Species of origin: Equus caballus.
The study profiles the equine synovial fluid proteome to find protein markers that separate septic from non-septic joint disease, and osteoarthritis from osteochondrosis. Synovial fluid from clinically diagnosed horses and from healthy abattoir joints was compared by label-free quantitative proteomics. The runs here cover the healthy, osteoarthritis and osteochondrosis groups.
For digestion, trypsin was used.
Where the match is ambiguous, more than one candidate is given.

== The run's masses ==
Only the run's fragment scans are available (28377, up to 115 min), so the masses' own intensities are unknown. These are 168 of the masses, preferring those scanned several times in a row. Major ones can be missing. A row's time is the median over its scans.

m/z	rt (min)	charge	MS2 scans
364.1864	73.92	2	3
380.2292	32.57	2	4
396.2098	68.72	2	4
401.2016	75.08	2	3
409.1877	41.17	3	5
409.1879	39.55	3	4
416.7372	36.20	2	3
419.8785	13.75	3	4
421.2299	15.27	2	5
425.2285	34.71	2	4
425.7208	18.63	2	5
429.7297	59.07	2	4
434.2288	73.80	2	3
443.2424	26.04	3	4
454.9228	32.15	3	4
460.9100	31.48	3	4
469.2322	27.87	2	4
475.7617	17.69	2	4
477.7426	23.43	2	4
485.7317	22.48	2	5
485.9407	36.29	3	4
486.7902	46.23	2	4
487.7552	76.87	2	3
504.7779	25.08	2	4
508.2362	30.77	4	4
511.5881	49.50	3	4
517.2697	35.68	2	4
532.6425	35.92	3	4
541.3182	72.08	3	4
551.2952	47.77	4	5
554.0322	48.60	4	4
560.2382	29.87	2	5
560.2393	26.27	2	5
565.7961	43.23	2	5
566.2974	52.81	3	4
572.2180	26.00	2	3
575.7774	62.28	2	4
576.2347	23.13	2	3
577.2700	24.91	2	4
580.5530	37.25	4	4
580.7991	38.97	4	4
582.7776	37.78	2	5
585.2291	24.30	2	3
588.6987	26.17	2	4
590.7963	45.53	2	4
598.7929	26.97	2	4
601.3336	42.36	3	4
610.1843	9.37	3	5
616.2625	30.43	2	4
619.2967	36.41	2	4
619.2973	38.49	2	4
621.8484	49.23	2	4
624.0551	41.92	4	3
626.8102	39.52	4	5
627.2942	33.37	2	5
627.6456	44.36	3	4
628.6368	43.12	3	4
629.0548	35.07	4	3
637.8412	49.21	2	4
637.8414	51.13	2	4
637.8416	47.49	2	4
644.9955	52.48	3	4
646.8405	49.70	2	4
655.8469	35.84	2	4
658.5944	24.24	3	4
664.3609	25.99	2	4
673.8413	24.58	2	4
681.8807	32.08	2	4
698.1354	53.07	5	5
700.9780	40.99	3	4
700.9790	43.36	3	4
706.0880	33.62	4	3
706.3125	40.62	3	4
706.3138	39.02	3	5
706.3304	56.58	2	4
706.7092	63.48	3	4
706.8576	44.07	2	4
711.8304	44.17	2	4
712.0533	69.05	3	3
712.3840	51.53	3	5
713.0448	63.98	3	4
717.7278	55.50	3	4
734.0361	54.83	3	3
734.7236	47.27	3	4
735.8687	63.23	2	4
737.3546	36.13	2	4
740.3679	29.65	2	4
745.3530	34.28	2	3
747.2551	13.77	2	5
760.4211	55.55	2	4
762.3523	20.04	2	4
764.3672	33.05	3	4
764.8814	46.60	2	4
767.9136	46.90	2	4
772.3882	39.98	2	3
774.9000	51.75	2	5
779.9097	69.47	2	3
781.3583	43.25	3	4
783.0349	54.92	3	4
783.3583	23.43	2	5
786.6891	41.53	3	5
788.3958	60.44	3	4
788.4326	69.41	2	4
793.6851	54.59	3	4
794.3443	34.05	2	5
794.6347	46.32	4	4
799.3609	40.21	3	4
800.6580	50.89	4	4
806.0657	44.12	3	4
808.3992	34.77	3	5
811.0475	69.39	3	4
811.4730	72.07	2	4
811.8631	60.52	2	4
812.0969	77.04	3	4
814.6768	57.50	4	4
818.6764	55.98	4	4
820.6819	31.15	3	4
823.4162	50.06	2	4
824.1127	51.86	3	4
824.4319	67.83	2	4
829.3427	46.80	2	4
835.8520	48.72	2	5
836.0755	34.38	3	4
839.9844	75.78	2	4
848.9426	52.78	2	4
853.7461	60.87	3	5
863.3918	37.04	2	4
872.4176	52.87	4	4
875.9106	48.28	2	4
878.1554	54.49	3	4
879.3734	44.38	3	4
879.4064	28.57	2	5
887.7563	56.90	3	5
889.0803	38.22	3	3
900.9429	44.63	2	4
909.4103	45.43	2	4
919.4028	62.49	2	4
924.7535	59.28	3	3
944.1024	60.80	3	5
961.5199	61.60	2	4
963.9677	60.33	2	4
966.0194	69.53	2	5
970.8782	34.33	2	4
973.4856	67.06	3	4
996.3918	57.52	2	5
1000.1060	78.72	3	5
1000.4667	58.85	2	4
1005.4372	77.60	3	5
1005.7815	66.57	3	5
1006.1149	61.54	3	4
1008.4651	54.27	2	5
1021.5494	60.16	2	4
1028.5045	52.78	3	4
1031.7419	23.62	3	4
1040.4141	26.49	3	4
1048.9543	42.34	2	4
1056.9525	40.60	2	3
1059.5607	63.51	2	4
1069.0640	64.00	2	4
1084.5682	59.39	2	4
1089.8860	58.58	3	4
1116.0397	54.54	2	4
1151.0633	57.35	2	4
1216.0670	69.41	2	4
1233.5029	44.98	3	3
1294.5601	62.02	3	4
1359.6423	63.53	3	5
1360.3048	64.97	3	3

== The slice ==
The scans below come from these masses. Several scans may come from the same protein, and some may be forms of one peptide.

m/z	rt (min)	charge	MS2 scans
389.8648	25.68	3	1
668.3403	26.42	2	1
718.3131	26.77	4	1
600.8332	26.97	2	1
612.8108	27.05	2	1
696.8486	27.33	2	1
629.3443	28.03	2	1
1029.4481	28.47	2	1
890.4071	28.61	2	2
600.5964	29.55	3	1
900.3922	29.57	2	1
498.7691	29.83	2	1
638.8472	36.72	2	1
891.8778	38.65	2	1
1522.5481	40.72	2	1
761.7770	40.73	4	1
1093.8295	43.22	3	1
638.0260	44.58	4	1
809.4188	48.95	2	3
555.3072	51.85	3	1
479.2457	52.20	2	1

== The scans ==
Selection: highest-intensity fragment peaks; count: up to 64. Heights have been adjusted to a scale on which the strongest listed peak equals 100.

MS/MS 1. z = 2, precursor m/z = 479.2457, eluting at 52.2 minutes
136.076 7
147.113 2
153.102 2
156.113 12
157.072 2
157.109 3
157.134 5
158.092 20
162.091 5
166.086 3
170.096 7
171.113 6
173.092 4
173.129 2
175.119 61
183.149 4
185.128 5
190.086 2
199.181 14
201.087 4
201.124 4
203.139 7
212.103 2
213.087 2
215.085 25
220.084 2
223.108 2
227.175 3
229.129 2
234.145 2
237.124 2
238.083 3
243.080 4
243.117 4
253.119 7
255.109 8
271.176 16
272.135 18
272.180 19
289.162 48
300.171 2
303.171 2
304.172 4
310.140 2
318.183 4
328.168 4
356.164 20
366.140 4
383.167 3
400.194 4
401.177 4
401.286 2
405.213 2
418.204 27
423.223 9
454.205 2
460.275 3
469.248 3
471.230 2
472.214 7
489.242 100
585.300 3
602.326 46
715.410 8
Candidate: C[+39.9949]VLLAENR
Confidence in the match: 75%
Not ruled out: none
From: Plasminogen (PLG, A0A9L0SQ87), if the peptide is right
Interpreted peaks:
157.109 y1-H2O
157.134 int. LA-CO
158.092 y1-NH3
173.092 int. AE-CO
175.119 y1
185.128 int. LA
199.181 int. LL-CO
201.087 int. AE
215.085 a2
227.175 int. LL
243.080 b2
272.135 y2-NH3
289.162 y2
328.168 a3
356.164 b3
400.194 y3-H2O
401.177 y3-NH3
418.204 y3
469.248 b4
471.230 y4-H2O
472.214 y4-NH3
489.242 y4
585.300 y5-NH3
602.326 y5
715.410 y6

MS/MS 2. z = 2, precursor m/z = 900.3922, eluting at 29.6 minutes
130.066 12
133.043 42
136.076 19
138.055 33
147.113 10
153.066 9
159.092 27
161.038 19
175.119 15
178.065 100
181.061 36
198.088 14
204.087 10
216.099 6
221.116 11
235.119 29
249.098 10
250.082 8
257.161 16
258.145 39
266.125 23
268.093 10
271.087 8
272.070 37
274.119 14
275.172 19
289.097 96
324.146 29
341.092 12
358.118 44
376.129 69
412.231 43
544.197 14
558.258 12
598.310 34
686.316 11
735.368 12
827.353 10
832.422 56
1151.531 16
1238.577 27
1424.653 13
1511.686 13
Candidate: C[+57.0215]QSWSSMTPHWHQK
Confidence in the match: 99%
Not ruled out: none
From: Plasminogen (PLG, A0A9L0SQ87)
Interpreted peaks:
133.043 a1
147.113 y1
159.092 imm(W)
198.088 int. QS-H2O
216.099 int. QS
235.119 int. PH
257.161 y2-H2O
258.145 y2-NH3
266.125 int. HQ
271.087 b2-H2O
272.070 b2-NH3
274.119 int. SW
275.172 y2
289.097 b2
324.146 int. HW
358.118 b3-H2O
376.129 b3
412.231 y3
544.197 b4-H2O
558.258 int. PHWH
598.310 y4
686.316 int. PHWHQ
735.368 y5
832.422 y6
1238.577 y10
1424.653 y11
1511.686 y12

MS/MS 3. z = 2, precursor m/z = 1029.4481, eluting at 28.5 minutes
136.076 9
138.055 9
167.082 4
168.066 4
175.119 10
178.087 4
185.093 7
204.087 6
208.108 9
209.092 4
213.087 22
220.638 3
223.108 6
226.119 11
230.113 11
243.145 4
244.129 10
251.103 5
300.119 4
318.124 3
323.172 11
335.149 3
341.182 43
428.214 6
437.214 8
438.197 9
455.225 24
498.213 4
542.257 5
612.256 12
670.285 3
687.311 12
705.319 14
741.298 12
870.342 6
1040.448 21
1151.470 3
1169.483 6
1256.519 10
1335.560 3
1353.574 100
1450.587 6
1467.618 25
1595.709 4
Candidate: YSPDKNPSEGLEENYC[+57.0215]R
Confidence in the match: 99%
Not ruled out: none
From: Plasminogen (PLG, A0A9L0SQ87)
Interpreted peaks:
136.076 imm(Y)
167.082 int. SP-H2O
175.119 y1
185.093 int. SP
213.087 int. PD
223.108 a2
243.145 int. KN
244.129 int. DK
251.103 b2
300.119 int. SPD
318.124 y2-NH3
335.149 y2
341.182 int. PDK
428.214 int. SPDK
455.225 int. PDKN
498.213 y3
612.256 y4
687.311 b6-H2O
705.319 b6
741.298 y5
870.342 y6
1040.448 y8
1151.470 y9-H2O
1169.483 y9
1256.519 y10
1335.560 y11-H2O
1353.574 y11
1450.587 y12-NH3
1467.618 y12
1595.709 y13

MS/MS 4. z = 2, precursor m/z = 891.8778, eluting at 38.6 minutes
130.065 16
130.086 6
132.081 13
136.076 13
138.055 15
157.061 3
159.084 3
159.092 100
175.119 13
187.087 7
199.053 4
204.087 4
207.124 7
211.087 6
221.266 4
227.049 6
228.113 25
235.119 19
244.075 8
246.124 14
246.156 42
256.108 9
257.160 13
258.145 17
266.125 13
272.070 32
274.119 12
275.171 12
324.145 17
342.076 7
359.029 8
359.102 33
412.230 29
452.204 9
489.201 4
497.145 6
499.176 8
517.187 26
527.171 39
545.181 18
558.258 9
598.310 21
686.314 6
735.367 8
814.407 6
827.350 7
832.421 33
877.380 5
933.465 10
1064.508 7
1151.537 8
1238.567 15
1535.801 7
Against scan 2, this peptide measures about 17.03 Da lighter. Recurring here: scan 2's y2, y3, y4, y5, y6 and y10. Shifted by that mass: scan 2's b2 to 272.070, b3 to 359.102.
Candidate: C[+57.0215]Q[-17.0265]SWSSMTPHWHQK
Confidence in the match: 75%
Not ruled out: none
From: Plasminogen (PLG, A0A9L0SQ87), if the peptide is right
Interpreted peaks:
130.086 y1-NH3
159.092 imm(W)
207.124 int. PH-CO
235.119 int. PH
244.075 a2
246.124 int. SW-CO
256.108 int. SW-H2O
257.160 y2-H2O
258.145 y2-NH3
266.125 int. HQ
272.070 b2
274.119 int. SW
275.171 y2
324.145 int. HW
342.076 b3-NH3
359.102 b3
412.230 y3
452.204 int. WHQ
517.187 a4
527.171 b4-H2O
545.181 b4
558.258 int. PHWH
598.310 y4
686.314 int. PHWHQ
735.367 y5
832.421 y6
933.465 y7
1064.508 y8
1151.537 y9
1238.567 y10

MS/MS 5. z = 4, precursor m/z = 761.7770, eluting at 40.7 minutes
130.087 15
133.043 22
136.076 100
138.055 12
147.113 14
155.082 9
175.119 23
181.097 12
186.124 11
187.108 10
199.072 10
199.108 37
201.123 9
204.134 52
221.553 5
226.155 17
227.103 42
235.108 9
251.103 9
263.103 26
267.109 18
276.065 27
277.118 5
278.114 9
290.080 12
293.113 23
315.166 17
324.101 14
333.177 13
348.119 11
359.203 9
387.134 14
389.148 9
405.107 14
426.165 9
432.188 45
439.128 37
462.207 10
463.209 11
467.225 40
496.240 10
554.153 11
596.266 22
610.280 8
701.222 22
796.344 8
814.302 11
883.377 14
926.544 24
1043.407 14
Candidate: FDYC[+57.0215]DIPEC[+57.0215]EDEC[+57.0215]MHC[+57.0215]SGENYEGK
Confidence in the match: 99%
Not ruled out: none
From: Plasminogen (PLG, A0A9L0SQ87)
Interpreted peaks:
130.087 y1-NH3
133.043 imm(C(cam))
136.076 imm(Y)
147.113 y1
186.124 y2-H2O
187.108 y2-NH3
204.134 y2
235.108 a2
263.103 b2
315.166 y3-H2O
333.177 y3
387.134 int. PEC[+57.0215]
389.148 int. C[+57.0215]DI
405.107 int. C[+57.0215]ED
426.165 b3
439.128 int. DYC[+57.0215]
496.240 y4
554.153 int. DYC[+57.0215]D
610.280 y5
701.222 b5
796.344 y7
814.302 b6
883.377 y8
1043.407 y9

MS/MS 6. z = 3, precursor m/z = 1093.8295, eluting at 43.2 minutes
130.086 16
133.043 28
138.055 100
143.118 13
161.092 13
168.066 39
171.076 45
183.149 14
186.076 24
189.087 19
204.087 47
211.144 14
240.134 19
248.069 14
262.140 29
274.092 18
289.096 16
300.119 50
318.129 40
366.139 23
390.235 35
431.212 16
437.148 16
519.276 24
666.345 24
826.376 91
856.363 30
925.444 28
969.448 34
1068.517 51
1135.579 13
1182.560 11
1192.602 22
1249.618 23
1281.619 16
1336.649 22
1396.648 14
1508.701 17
Candidate: STELC[+57.0215]AGHLVGGVDSC[+57.0215]QGDSGGPLVC[+57.0215]FEKDK
Confidence in the match: 99%
Not ruled out: none
From: Plasminogen (PLG, A0A9L0SQ87)
Interpreted peaks:
130.086 y1-NH3
133.043 imm(C(cam))
161.092 a2
171.076 b2-H2O
183.149 int. PL-CO
189.087 b2
211.144 int. PL
248.069 int. SC[+57.0215]
262.140 y2
289.096 int. C[+57.0215]Q
300.119 b3-H2O
318.129 b3
390.235 y3
431.212 b4
437.148 int. C[+57.0215]FE
519.276 y4
666.345 y5
826.376 y6
856.363 b8
925.444 y7
969.448 b9
1068.517 b10
1135.579 y9
1182.560 b12
1192.602 y10
1249.618 y11
1281.619 b13
1336.649 y12
1396.648 b14
1508.701 y14

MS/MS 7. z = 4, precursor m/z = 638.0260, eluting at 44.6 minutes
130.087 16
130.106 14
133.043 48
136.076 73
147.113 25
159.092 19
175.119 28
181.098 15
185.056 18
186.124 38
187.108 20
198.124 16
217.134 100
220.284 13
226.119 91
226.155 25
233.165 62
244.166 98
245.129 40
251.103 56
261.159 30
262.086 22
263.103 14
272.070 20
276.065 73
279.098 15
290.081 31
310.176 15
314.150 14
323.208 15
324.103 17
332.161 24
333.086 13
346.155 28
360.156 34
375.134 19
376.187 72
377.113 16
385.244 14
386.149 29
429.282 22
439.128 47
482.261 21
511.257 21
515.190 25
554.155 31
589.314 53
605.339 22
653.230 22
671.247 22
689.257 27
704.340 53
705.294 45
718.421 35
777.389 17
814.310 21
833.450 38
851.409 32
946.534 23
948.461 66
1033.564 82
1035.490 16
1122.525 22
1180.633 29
Candidate: LFDYC[+57.0215]DVPQC[+57.0215]ESSPFDC[+57.0215]GKPK
Confidence in the match: 99%
Not ruled out: none
From: Plasminogen (PLG, A0A9L0SQ87)
Interpreted peaks:
130.087 y1-NH3
133.043 imm(C(cam))
136.076 imm(Y)
147.113 y1
226.155 y2-H2O
233.165 a2
244.166 y2
261.159 b2
314.150 int. SPF-H2O
332.161 int. SPF
333.086 int. DC[+57.0215]G
346.155 int. C[+57.0215]GK
360.156 int. PFD
375.134 int. C[+57.0215]DV
376.187 b3
377.113 int. C[+57.0215]ES
386.149 int. PQC[+57.0215]
429.282 y4
439.128 int. DYC[+57.0215]
515.190 int. PQC[+57.0215]E
554.155 int. DYC[+57.0215]D
589.314 y5
689.257 int. PQC[+57.0215]ESS
704.340 y6
814.310 b6
851.409 y7
948.461 y8
1035.490 y9
1122.525 y10

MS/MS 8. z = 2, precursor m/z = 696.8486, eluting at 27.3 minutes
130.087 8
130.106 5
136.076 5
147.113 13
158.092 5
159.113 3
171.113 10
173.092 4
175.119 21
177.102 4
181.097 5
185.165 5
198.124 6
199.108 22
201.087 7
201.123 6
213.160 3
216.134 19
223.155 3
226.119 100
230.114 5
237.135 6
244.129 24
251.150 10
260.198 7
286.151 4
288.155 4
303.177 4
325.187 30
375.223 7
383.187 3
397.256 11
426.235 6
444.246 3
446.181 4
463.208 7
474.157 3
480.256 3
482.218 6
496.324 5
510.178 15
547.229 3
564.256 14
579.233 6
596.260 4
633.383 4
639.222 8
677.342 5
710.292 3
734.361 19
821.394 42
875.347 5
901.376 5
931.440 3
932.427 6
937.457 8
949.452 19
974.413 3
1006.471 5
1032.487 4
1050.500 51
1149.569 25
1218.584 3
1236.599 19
Candidate: [+57.0215]-VSVTQSGLTC[+57.0215]QR
Confidence in the match: 85%
Not ruled out: none
From: Plasminogen (PLG, A0A9L0SQ87)
Interpreted peaks:
158.092 y1-NH3
171.113 int. GL
175.119 y1
201.123 int. VT
216.134 a2
226.119 b2-H2O
230.114 int. TQ
244.129 b2
286.151 y2-NH3
288.155 int. SVT
303.177 y2
325.187 b3-H2O
426.235 b4-H2O
444.246 b4
446.181 y3-NH3
463.208 y3
547.229 y4-NH3
564.256 y4
677.342 y5
734.361 y6
821.394 y7
931.440 y8-H2O
932.427 y8-NH3
949.452 y8
1032.487 y9-H2O
1050.500 y9
1149.569 y10
1218.584 b11
1236.599 y11

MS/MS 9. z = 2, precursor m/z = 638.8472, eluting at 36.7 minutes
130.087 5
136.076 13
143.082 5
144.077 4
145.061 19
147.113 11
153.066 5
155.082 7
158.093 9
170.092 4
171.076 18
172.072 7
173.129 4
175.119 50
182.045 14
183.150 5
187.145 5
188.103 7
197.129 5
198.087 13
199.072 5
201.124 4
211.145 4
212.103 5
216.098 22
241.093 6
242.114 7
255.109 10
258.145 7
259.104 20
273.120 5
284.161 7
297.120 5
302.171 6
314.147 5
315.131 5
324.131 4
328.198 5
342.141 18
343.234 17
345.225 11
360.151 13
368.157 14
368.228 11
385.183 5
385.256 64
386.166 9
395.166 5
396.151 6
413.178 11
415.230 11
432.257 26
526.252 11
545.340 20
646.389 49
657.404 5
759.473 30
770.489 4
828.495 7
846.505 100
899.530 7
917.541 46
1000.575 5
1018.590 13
Candidate: GNSTLGTKTAQAK
Confidence in the match: 80%
Not ruled out: none
From: Coiled-coil domain containing 71 (CCDC71, A0A9L0R0N1), if the peptide is right
Interpreted peaks:
130.087 y1-NH3
144.077 a2
147.113 y1
172.072 b2
201.124 y2-NH3
241.093 b3-H2O
259.104 b3
284.161 int. STL-H2O
302.171 int. STL
328.198 y3-H2O
342.141 b4-H2O
360.151 b4
646.389 y6
899.530 y9-H2O
917.541 y9
1000.575 y10-H2O
1018.590 y10

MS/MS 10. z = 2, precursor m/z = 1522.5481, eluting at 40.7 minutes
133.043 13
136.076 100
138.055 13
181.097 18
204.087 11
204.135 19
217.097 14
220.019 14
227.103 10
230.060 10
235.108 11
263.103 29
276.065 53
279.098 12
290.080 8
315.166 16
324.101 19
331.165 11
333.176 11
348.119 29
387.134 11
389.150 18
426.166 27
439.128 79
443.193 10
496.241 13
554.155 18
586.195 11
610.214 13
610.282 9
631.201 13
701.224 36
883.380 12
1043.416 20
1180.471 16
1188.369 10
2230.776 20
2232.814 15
Same neutral mass as scan 5, in a different charge state and at about the same time. Recurring here: that scan's b3, b5, y2, y3, y4, y5, y8 and y9.
Candidate: FDYC[+57.0215]DIPEC[+57.0215]EDEC[+57.0215]MHC[+57.0215]SGENYEGK
Confidence in the match: 99%
Not ruled out: none
From: Plasminogen (PLG, A0A9L0SQ87)
Interpreted peaks:
133.043 imm(C(cam))
136.076 imm(Y)
204.135 y2
227.103 int. PE
235.108 a2
263.103 b2
276.065 int. C[+57.0215]D
279.098 int. DY
290.080 int. EC[+57.0215]
315.166 y3-H2O
324.101 int. YC[+57.0215]
333.176 y3
387.134 int. PEC[+57.0215]
389.150 int. C[+57.0215]DI
426.166 b3
439.128 int. DYC[+57.0215]
496.241 y4
554.155 int. DYC[+57.0215]D
586.195 b4
610.282 y5
631.201 int. PEC[+57.0215]ED
701.224 b5
883.380 y8
1043.416 y9
1180.471 y10
2230.776 y18

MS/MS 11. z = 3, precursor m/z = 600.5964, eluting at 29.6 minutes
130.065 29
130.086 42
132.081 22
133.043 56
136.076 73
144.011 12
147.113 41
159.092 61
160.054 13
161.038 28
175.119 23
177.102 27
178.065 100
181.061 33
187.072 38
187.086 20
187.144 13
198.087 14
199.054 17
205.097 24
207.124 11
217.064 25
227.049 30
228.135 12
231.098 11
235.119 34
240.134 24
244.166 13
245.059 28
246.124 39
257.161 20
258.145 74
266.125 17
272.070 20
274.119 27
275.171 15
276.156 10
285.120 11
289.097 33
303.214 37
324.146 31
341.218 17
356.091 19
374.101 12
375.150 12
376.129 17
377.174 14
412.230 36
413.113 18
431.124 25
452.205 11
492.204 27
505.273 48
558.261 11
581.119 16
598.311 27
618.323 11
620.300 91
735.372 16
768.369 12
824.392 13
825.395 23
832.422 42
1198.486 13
Same neutral mass as scan 2, at another charge and at about the same time. Recurring here: that scan's b2, b3, y1, y2, y3, y4, y5 and y6.
Candidate: C[+57.0215]QSWSSMTPHWHQK
Confidence in the match: 99%
Not ruled out: none
From: Plasminogen (PLG, A0A9L0SQ87)
Interpreted peaks:
130.086 y1-NH3
133.043 a1
147.113 y1
159.092 imm(W)
257.161 y2-H2O
258.145 y2-NH3
272.070 b2-NH3
275.171 y2
289.097 b2
376.129 b3
412.230 y3
452.205 int. WHQ
558.261 int. PHWH
598.311 y4
735.372 y5
832.422 y6

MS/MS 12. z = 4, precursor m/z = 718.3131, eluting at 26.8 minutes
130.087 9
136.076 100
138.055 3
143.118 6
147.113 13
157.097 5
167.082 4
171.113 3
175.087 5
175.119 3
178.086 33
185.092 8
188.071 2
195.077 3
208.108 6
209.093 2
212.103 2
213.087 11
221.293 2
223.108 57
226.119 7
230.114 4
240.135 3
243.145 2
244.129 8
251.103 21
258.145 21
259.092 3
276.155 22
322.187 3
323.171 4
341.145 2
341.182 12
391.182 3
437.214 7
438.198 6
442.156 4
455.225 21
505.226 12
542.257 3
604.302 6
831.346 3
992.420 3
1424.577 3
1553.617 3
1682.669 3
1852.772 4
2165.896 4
Compared with scan 3, this peptide measures about 812.34 Da heavier. Recurring here: that scan's b2. Moved by the same mass: scan 3's y4 to 1424.577 (y11 here), y5 to 1553.617 (y12 here), y6 to 1682.669 (y13 here), y8 to 1852.772 (y15 here), y11 to 2165.896 (y18 here).
Candidate: YSPDKNPSEGLEENYC[+57.0215]RNPDNDEK
Confidence in the match: 90%
Not ruled out: none
From: Plasminogen (PLG, A0A9L0SQ87)
Interpreted peaks:
130.087 y1-NH3
136.076 imm(Y)
143.118 int. GL-CO
147.113 y1
157.097 int. SP-CO
167.082 int. SP-H2O
171.113 int. GL
185.092 int. SP
212.103 int. NP
213.087 int. PD
223.108 a2
243.145 int. KN
244.129 int. DK
251.103 b2
258.145 y2-H2O
259.092 int. EE
276.155 y2
341.182 int. PDK
391.182 y3
442.156 int. PDND
455.225 int. PDKN
505.226 y4
831.346 y7
1424.577 y11
1553.617 y12
1682.669 y13
1852.772 y15
2165.896 y18

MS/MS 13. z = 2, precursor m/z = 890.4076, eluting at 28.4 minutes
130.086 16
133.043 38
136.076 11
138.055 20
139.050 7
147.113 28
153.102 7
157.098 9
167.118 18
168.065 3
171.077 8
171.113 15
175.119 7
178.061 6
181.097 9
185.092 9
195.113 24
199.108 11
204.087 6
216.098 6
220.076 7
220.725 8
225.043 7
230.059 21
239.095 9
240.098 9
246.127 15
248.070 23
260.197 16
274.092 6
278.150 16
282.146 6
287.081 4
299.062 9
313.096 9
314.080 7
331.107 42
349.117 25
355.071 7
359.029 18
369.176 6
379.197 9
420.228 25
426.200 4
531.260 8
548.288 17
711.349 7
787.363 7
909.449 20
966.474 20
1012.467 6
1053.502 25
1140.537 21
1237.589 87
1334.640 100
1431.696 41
Candidate: C[+57.0215]STPPPSSGPTYQC[+57.0215]LK
Confidence in the match: 99%
Not ruled out: none
From: Plasminogen (PLG, A0A9L0SQ87)
Interpreted peaks:
130.086 y1-NH3
133.043 a1
136.076 imm(Y)
147.113 y1
157.098 int. PS-CO
167.118 int. PP-CO
171.113 int. TP-CO
181.097 int. TP-H2O
185.092 int. PS
195.113 int. PP
199.108 int. TP
220.076 a2
230.059 b2-H2O
248.070 b2
260.197 y2
282.146 int. PPS
331.107 b3-H2O
349.117 b3
369.176 int. PPSS
379.197 int. PPPS
420.228 y3
426.200 int. PPSSG
531.260 y4-NH3
548.288 y4
711.349 y5
909.449 y7
966.474 y8
1053.502 y9
1140.537 y10
1237.589 y11
1334.640 y12
1431.696 y13

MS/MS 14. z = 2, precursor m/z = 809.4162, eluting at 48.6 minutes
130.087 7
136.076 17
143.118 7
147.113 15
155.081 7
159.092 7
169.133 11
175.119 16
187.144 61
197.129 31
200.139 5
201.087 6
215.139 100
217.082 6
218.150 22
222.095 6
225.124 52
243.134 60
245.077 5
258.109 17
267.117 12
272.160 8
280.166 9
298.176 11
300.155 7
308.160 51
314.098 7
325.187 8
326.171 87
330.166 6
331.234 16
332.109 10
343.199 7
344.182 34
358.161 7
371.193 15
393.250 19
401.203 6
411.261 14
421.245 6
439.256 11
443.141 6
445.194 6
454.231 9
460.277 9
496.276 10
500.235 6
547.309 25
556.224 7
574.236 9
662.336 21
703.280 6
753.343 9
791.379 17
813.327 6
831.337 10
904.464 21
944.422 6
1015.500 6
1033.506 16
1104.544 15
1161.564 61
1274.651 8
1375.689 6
Candidate: ELTIGAELEDSEIAK
Confidence in the match: 99%
Not ruled out: none
From: Protein S100-A6 (S100A6, O77691)
Interpreted peaks:
130.087 y1-NH3
147.113 y1
200.139 y2-H2O
201.087 int. AE
215.139 a2
217.082 int. SE
218.150 y2
225.124 b2-H2O
243.134 b2
245.077 int. ED
258.109 int. GAE
272.160 int. TIG
314.098 int. EDS-H2O
326.171 b3-H2O
330.166 int. SEI
331.234 y3
332.109 int. EDS
343.199 int. TIGA
344.182 b3
358.161 int. LED
371.193 int. IGAE
401.203 int. SEIA
439.256 b4-H2O
445.194 int. LEDS
460.277 y4
496.276 b5-H2O
547.309 y5
662.336 y6
791.379 y7
904.464 y8
1015.500 y9-H2O
1033.506 y9
1104.544 y10
1161.564 y11
1274.651 y12
1375.689 y13

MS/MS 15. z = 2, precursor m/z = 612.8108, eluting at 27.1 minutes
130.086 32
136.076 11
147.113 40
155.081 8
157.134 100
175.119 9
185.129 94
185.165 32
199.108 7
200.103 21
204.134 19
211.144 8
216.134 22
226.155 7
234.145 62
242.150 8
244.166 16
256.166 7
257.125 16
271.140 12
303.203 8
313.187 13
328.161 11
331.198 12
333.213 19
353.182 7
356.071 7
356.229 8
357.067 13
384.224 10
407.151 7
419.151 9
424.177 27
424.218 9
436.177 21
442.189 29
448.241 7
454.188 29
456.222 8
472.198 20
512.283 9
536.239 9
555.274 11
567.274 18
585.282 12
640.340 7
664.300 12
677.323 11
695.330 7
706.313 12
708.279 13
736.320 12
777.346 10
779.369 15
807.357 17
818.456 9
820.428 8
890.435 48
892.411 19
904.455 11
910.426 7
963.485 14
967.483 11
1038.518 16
Candidate: LAAGAQQIDVSK + an aluminium ion in place of three protons (+23.958 Da) (site open)
Confidence in the match: 90%
Not ruled out: none
From: Plasminogen (PLG, A0A9L0SQ87)
Interpreted peaks:
130.086 y1-NH3
147.113 y1
157.134 a2
185.129 b2
200.103 int. AQ
216.134 y2-H2O
234.145 y2
242.150 int. QI
256.166 b3
257.125 int. QQ
271.140 int. AAGA
313.187 b4
328.161 int. AQQ
333.213 y3
356.229 a5
384.224 b5
454.188 y4-H2O
472.198 y4
512.283 b6
567.274 y5-H2O
585.282 y5
640.340 b7
695.330 y6-H2O
892.411 b9

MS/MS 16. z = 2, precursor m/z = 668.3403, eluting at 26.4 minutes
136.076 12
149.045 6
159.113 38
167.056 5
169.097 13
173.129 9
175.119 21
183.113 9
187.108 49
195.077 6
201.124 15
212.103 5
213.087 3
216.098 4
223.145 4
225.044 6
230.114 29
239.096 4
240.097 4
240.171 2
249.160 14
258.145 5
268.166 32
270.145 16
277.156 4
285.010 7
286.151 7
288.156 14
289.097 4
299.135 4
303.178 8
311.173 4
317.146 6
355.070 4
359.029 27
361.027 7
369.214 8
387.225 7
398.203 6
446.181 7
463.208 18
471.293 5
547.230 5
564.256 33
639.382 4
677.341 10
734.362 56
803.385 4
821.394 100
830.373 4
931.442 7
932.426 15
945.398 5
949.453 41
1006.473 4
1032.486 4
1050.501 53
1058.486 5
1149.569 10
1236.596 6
Against scan 8, this peptide measures about 57.02 Da lighter. Shared peaks include scan 8's y4, y5, y6, y7, y8, y9, y10 and y11. Shifted by that mass: scan 8's b2 to 187.108, b4 to 387.225.
Candidate: VSVTQSGLTC[+57.0215]QR
Confidence in the match: 99%
Not ruled out: none
From: Plasminogen (PLG, A0A9L0SQ87)
Interpreted peaks:
159.113 a2
169.097 b2-H2O
173.129 int. VT-CO
175.119 y1
183.113 int. VT-H2O
187.108 b2
201.124 int. VT
212.103 int. TQ-H2O
216.098 int. QS
230.114 int. TQ
258.145 int. SGL
268.166 b3-H2O
270.145 int. SVT-H2O
286.151 y2-NH3
288.156 int. SVT
289.097 int. C[+57.0215]Q
299.135 int. TQS-H2O
303.178 y2
317.146 int. TQS
369.214 b4-H2O
387.225 b4
446.181 y3-NH3
463.208 y3
547.230 y4-NH3
564.256 y4
677.341 y5
734.362 y6
803.385 y7-H2O
821.394 y7
931.442 y8-H2O
932.426 y8-NH3
949.453 y8
1032.486 y9-H2O
1050.501 y9
1149.569 y10
1236.596 y11

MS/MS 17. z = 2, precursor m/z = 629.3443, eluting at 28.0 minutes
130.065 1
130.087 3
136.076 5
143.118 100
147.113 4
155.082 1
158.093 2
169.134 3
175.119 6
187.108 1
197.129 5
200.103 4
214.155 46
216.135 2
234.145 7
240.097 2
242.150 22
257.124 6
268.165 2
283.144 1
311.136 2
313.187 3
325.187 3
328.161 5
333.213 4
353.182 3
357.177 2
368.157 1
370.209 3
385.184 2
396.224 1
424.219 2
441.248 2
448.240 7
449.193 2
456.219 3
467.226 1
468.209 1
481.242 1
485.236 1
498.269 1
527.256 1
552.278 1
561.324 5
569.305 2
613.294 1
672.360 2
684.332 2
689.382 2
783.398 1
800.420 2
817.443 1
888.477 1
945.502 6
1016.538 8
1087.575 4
Relative to scan 15, the neutral mass is about 33.07 Da heavier. Recurring here: that scan's y1, y2 and y3.
Candidate: [+57.0215]-LAAGAQQIDVSK
Confidence in the match: 85%
Not ruled out: none
From: Plasminogen (PLG, A0A9L0SQ87)
Interpreted peaks:
130.087 y1-NH3
143.118 a1
147.113 y1
187.108 int. VS
200.103 int. AQ
214.155 a2
216.135 y2-H2O
234.145 y2
242.150 b2
257.124 int. QQ
313.187 b3
328.161 int. AQQ
333.213 y3
357.177 int. QID
370.209 b4
385.184 int. GAQQ
441.248 b5
448.240 y4
485.236 int. QQID
552.278 b6-NH3
561.324 y5
569.305 b6
672.360 y6-NH3
689.382 y6
800.420 y7-NH3
817.443 y7
888.477 y8
945.502 y9
1016.538 y10
1087.575 y11

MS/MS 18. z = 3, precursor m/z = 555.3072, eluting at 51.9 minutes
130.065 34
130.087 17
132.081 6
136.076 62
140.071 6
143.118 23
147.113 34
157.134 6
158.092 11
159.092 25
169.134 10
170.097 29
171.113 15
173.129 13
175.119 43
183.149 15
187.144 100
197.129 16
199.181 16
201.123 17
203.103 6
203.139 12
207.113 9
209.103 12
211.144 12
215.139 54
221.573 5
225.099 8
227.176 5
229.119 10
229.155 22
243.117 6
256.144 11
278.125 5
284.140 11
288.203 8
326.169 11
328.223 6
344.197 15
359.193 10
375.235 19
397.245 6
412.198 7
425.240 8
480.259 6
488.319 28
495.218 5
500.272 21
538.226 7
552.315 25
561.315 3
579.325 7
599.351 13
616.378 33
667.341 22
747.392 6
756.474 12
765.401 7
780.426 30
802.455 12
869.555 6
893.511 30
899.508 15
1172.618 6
Candidate: VAIAHSWPWQISLR
Confidence in the match: 99%
Not ruled out: none
From: Plasminogen (PLG, A0A9L0SQ87)
Interpreted peaks:
143.118 a2
158.092 y1-NH3
159.092 imm(W)
171.113 b2
175.119 y1
288.203 y2
375.235 y3
412.198 int. PWQ
488.319 y4
561.315 b6-H2O
579.325 b6
599.351 y5-NH3
616.378 y5
765.401 b7
802.455 y6
899.508 y7
1172.618 y9

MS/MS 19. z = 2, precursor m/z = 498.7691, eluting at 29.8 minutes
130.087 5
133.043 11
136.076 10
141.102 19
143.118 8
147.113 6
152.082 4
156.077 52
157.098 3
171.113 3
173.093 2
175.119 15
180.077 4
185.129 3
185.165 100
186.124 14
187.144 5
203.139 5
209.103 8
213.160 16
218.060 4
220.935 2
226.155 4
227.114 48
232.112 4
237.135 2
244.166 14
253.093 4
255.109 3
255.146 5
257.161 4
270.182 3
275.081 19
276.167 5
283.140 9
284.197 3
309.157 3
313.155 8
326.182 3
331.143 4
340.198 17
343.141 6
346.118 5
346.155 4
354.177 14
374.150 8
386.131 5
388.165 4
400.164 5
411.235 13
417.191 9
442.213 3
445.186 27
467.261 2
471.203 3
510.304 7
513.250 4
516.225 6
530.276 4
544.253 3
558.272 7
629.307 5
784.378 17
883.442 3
Candidate: IVGGC[+57.0215]VAIAH
Confidence in the match: 99%
Not ruled out: none
From: Plasminogen (PLG, A0A9L0SQ87)
Interpreted peaks:
133.043 imm(C(cam))
143.118 int. VA-CO
156.077 y1
157.098 int. VG
171.113 int. VA
185.129 int. AI
185.165 a2
209.103 y2-H2O
213.160 b2
218.060 int. GC[+57.0215]
227.114 y2
270.182 b3
275.081 int. GGC[+57.0215]
284.197 int. VAI
331.143 int. C[+57.0215]VA
340.198 y3
374.150 int. VGGC[+57.0215]
388.165 int. GC[+57.0215]VA
411.235 y4
510.304 y5
784.378 y8
883.442 y9

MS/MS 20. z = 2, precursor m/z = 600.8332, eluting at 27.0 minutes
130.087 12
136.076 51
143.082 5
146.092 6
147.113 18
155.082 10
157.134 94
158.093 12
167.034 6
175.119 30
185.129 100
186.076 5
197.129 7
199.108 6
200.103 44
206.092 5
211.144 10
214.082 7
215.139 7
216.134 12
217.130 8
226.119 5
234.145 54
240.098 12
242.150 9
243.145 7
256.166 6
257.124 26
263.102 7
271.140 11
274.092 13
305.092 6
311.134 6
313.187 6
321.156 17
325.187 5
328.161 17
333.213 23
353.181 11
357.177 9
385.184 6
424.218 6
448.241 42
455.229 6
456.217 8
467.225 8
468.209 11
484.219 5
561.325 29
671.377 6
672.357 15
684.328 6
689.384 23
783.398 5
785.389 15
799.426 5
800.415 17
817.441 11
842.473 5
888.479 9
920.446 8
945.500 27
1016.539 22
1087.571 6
Against scan 17, the neutral mass is about 57.02 Da lighter. The peaks in common include that scan's y4, y5, y6, y7, y8, y9, y10 and y11. Shifted by that mass: that scan's b2 to 185.129, b3 to 256.166, b4 to 313.187.
Candidate: LAAGAQQIDVSK
Confidence in the match: 99%
Not ruled out: none
From: Plasminogen (PLG, A0A9L0SQ87)
Interpreted peaks:
130.087 y1-NH3
143.082 int. AA
147.113 y1
157.134 a2
185.129 b2
200.103 int. AQ
216.134 y2-H2O
234.145 y2
242.150 int. QI
256.166 b3
257.124 int. QQ
271.140 int. AAGA
313.187 b4
328.161 int. AQQ
333.213 y3
357.177 int. QID
385.184 int. GAQQ
448.241 y4
561.325 y5
671.377 y6-H2O
672.357 y6-NH3
689.384 y6
799.426 y7-H2O
800.415 y7-NH3
817.441 y7
888.479 y8
945.500 y9
1016.539 y10
1087.571 y11

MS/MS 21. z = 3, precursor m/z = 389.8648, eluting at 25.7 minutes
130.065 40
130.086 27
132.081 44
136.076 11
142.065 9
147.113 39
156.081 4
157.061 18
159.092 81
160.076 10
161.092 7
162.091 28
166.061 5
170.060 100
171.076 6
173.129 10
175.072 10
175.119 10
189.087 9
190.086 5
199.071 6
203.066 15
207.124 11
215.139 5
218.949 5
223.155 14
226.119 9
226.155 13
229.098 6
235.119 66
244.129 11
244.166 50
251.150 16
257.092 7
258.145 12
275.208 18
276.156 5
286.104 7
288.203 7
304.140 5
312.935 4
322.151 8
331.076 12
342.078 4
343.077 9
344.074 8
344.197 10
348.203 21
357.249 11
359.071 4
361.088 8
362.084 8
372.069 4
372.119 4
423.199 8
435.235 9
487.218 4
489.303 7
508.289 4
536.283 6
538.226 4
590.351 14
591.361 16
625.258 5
Candidate: WSDTSPHIPK
Confidence in the match: 90%
Not ruled out: none
From: Plasminogen (PLG, A0A9L0SQ87)
Interpreted peaks:
130.086 y1-NH3
147.113 y1
159.092 imm(W)
226.155 y2-H2O
244.166 y2
304.140 int. SPH-H2O
322.151 int. SPH
348.203 int. PHI
357.249 y3
423.199 int. TSPH
435.235 int. SPHI
591.361 y5

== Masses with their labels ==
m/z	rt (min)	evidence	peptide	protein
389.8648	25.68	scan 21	WSDTSPHIPK	PLG
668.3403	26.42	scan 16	VSVTQSGLTC[+57.0215]QR	PLG
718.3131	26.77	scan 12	YSPDKNPSEGLEENYC[+57.0215]RNPDNDEK	PLG
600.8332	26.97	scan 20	LAAGAQQIDVSK	PLG
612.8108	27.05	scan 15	LAAGAQQIDVSK, carrying an aluminium ion in place of three protons (+23.958 Da) at an undetermined site	PLG
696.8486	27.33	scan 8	[+57.0215]-VSVTQSGLTC[+57.0215]QR	PLG
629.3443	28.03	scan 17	[+57.0215]-LAAGAQQIDVSK	PLG
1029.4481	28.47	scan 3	YSPDKNPSEGLEENYC[+57.0215]R	PLG
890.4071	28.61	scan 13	C[+57.0215]STPPPSSGPTYQC[+57.0215]LK	PLG
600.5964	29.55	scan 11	C[+57.0215]QSWSSMTPHWHQK	PLG
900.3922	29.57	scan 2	C[+57.0215]QSWSSMTPHWHQK	PLG
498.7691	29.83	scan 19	IVGGC[+57.0215]VAIAH	PLG
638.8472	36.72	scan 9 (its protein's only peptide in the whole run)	GNSTLGTKTAQAK (uncertain)	CCDC71, if the peptide is right (rests on one peptide)
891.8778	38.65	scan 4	C[+57.0215]Q[-17.0265]SWSSMTPHWHQK (uncertain)	PLG, if the peptide is right
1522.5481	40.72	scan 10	FDYC[+57.0215]DIPEC[+57.0215]EDEC[+57.0215]MHC[+57.0215]SGENYEGK	PLG
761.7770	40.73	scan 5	FDYC[+57.0215]DIPEC[+57.0215]EDEC[+57.0215]MHC[+57.0215]SGENYEGK	PLG
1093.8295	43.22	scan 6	STELC[+57.0215]AGHLVGGVDSC[+57.0215]QGDSGGPLVC[+57.0215]FEKDK	PLG
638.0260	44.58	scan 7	LFDYC[+57.0215]DVPQC[+57.0215]ESSPFDC[+57.0215]GKPK	PLG
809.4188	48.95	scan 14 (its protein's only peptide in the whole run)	ELTIGAELEDSEIAK	S100A6 (rests on one peptide)
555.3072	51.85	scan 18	VAIAHSWPWQISLR	PLG
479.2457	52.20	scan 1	C[+39.9949]VLLAENR (uncertain)	PLG, if the peptide is right

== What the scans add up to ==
- Scans 2, 3, 5, 6, 7, 8, 10, 11, 12, 13, 15, 16, 17, 18, 19, 20 and 21: 12 peptides of Plasminogen (PLG, A0A9L0SQ87). These scans cover residues 194-227, 240-263, 329-344, 354-365, 465-478, 619-639, 649-667, 713-724 and 809-839 of its 878 residues. Scans 1 and 4 may belong here too.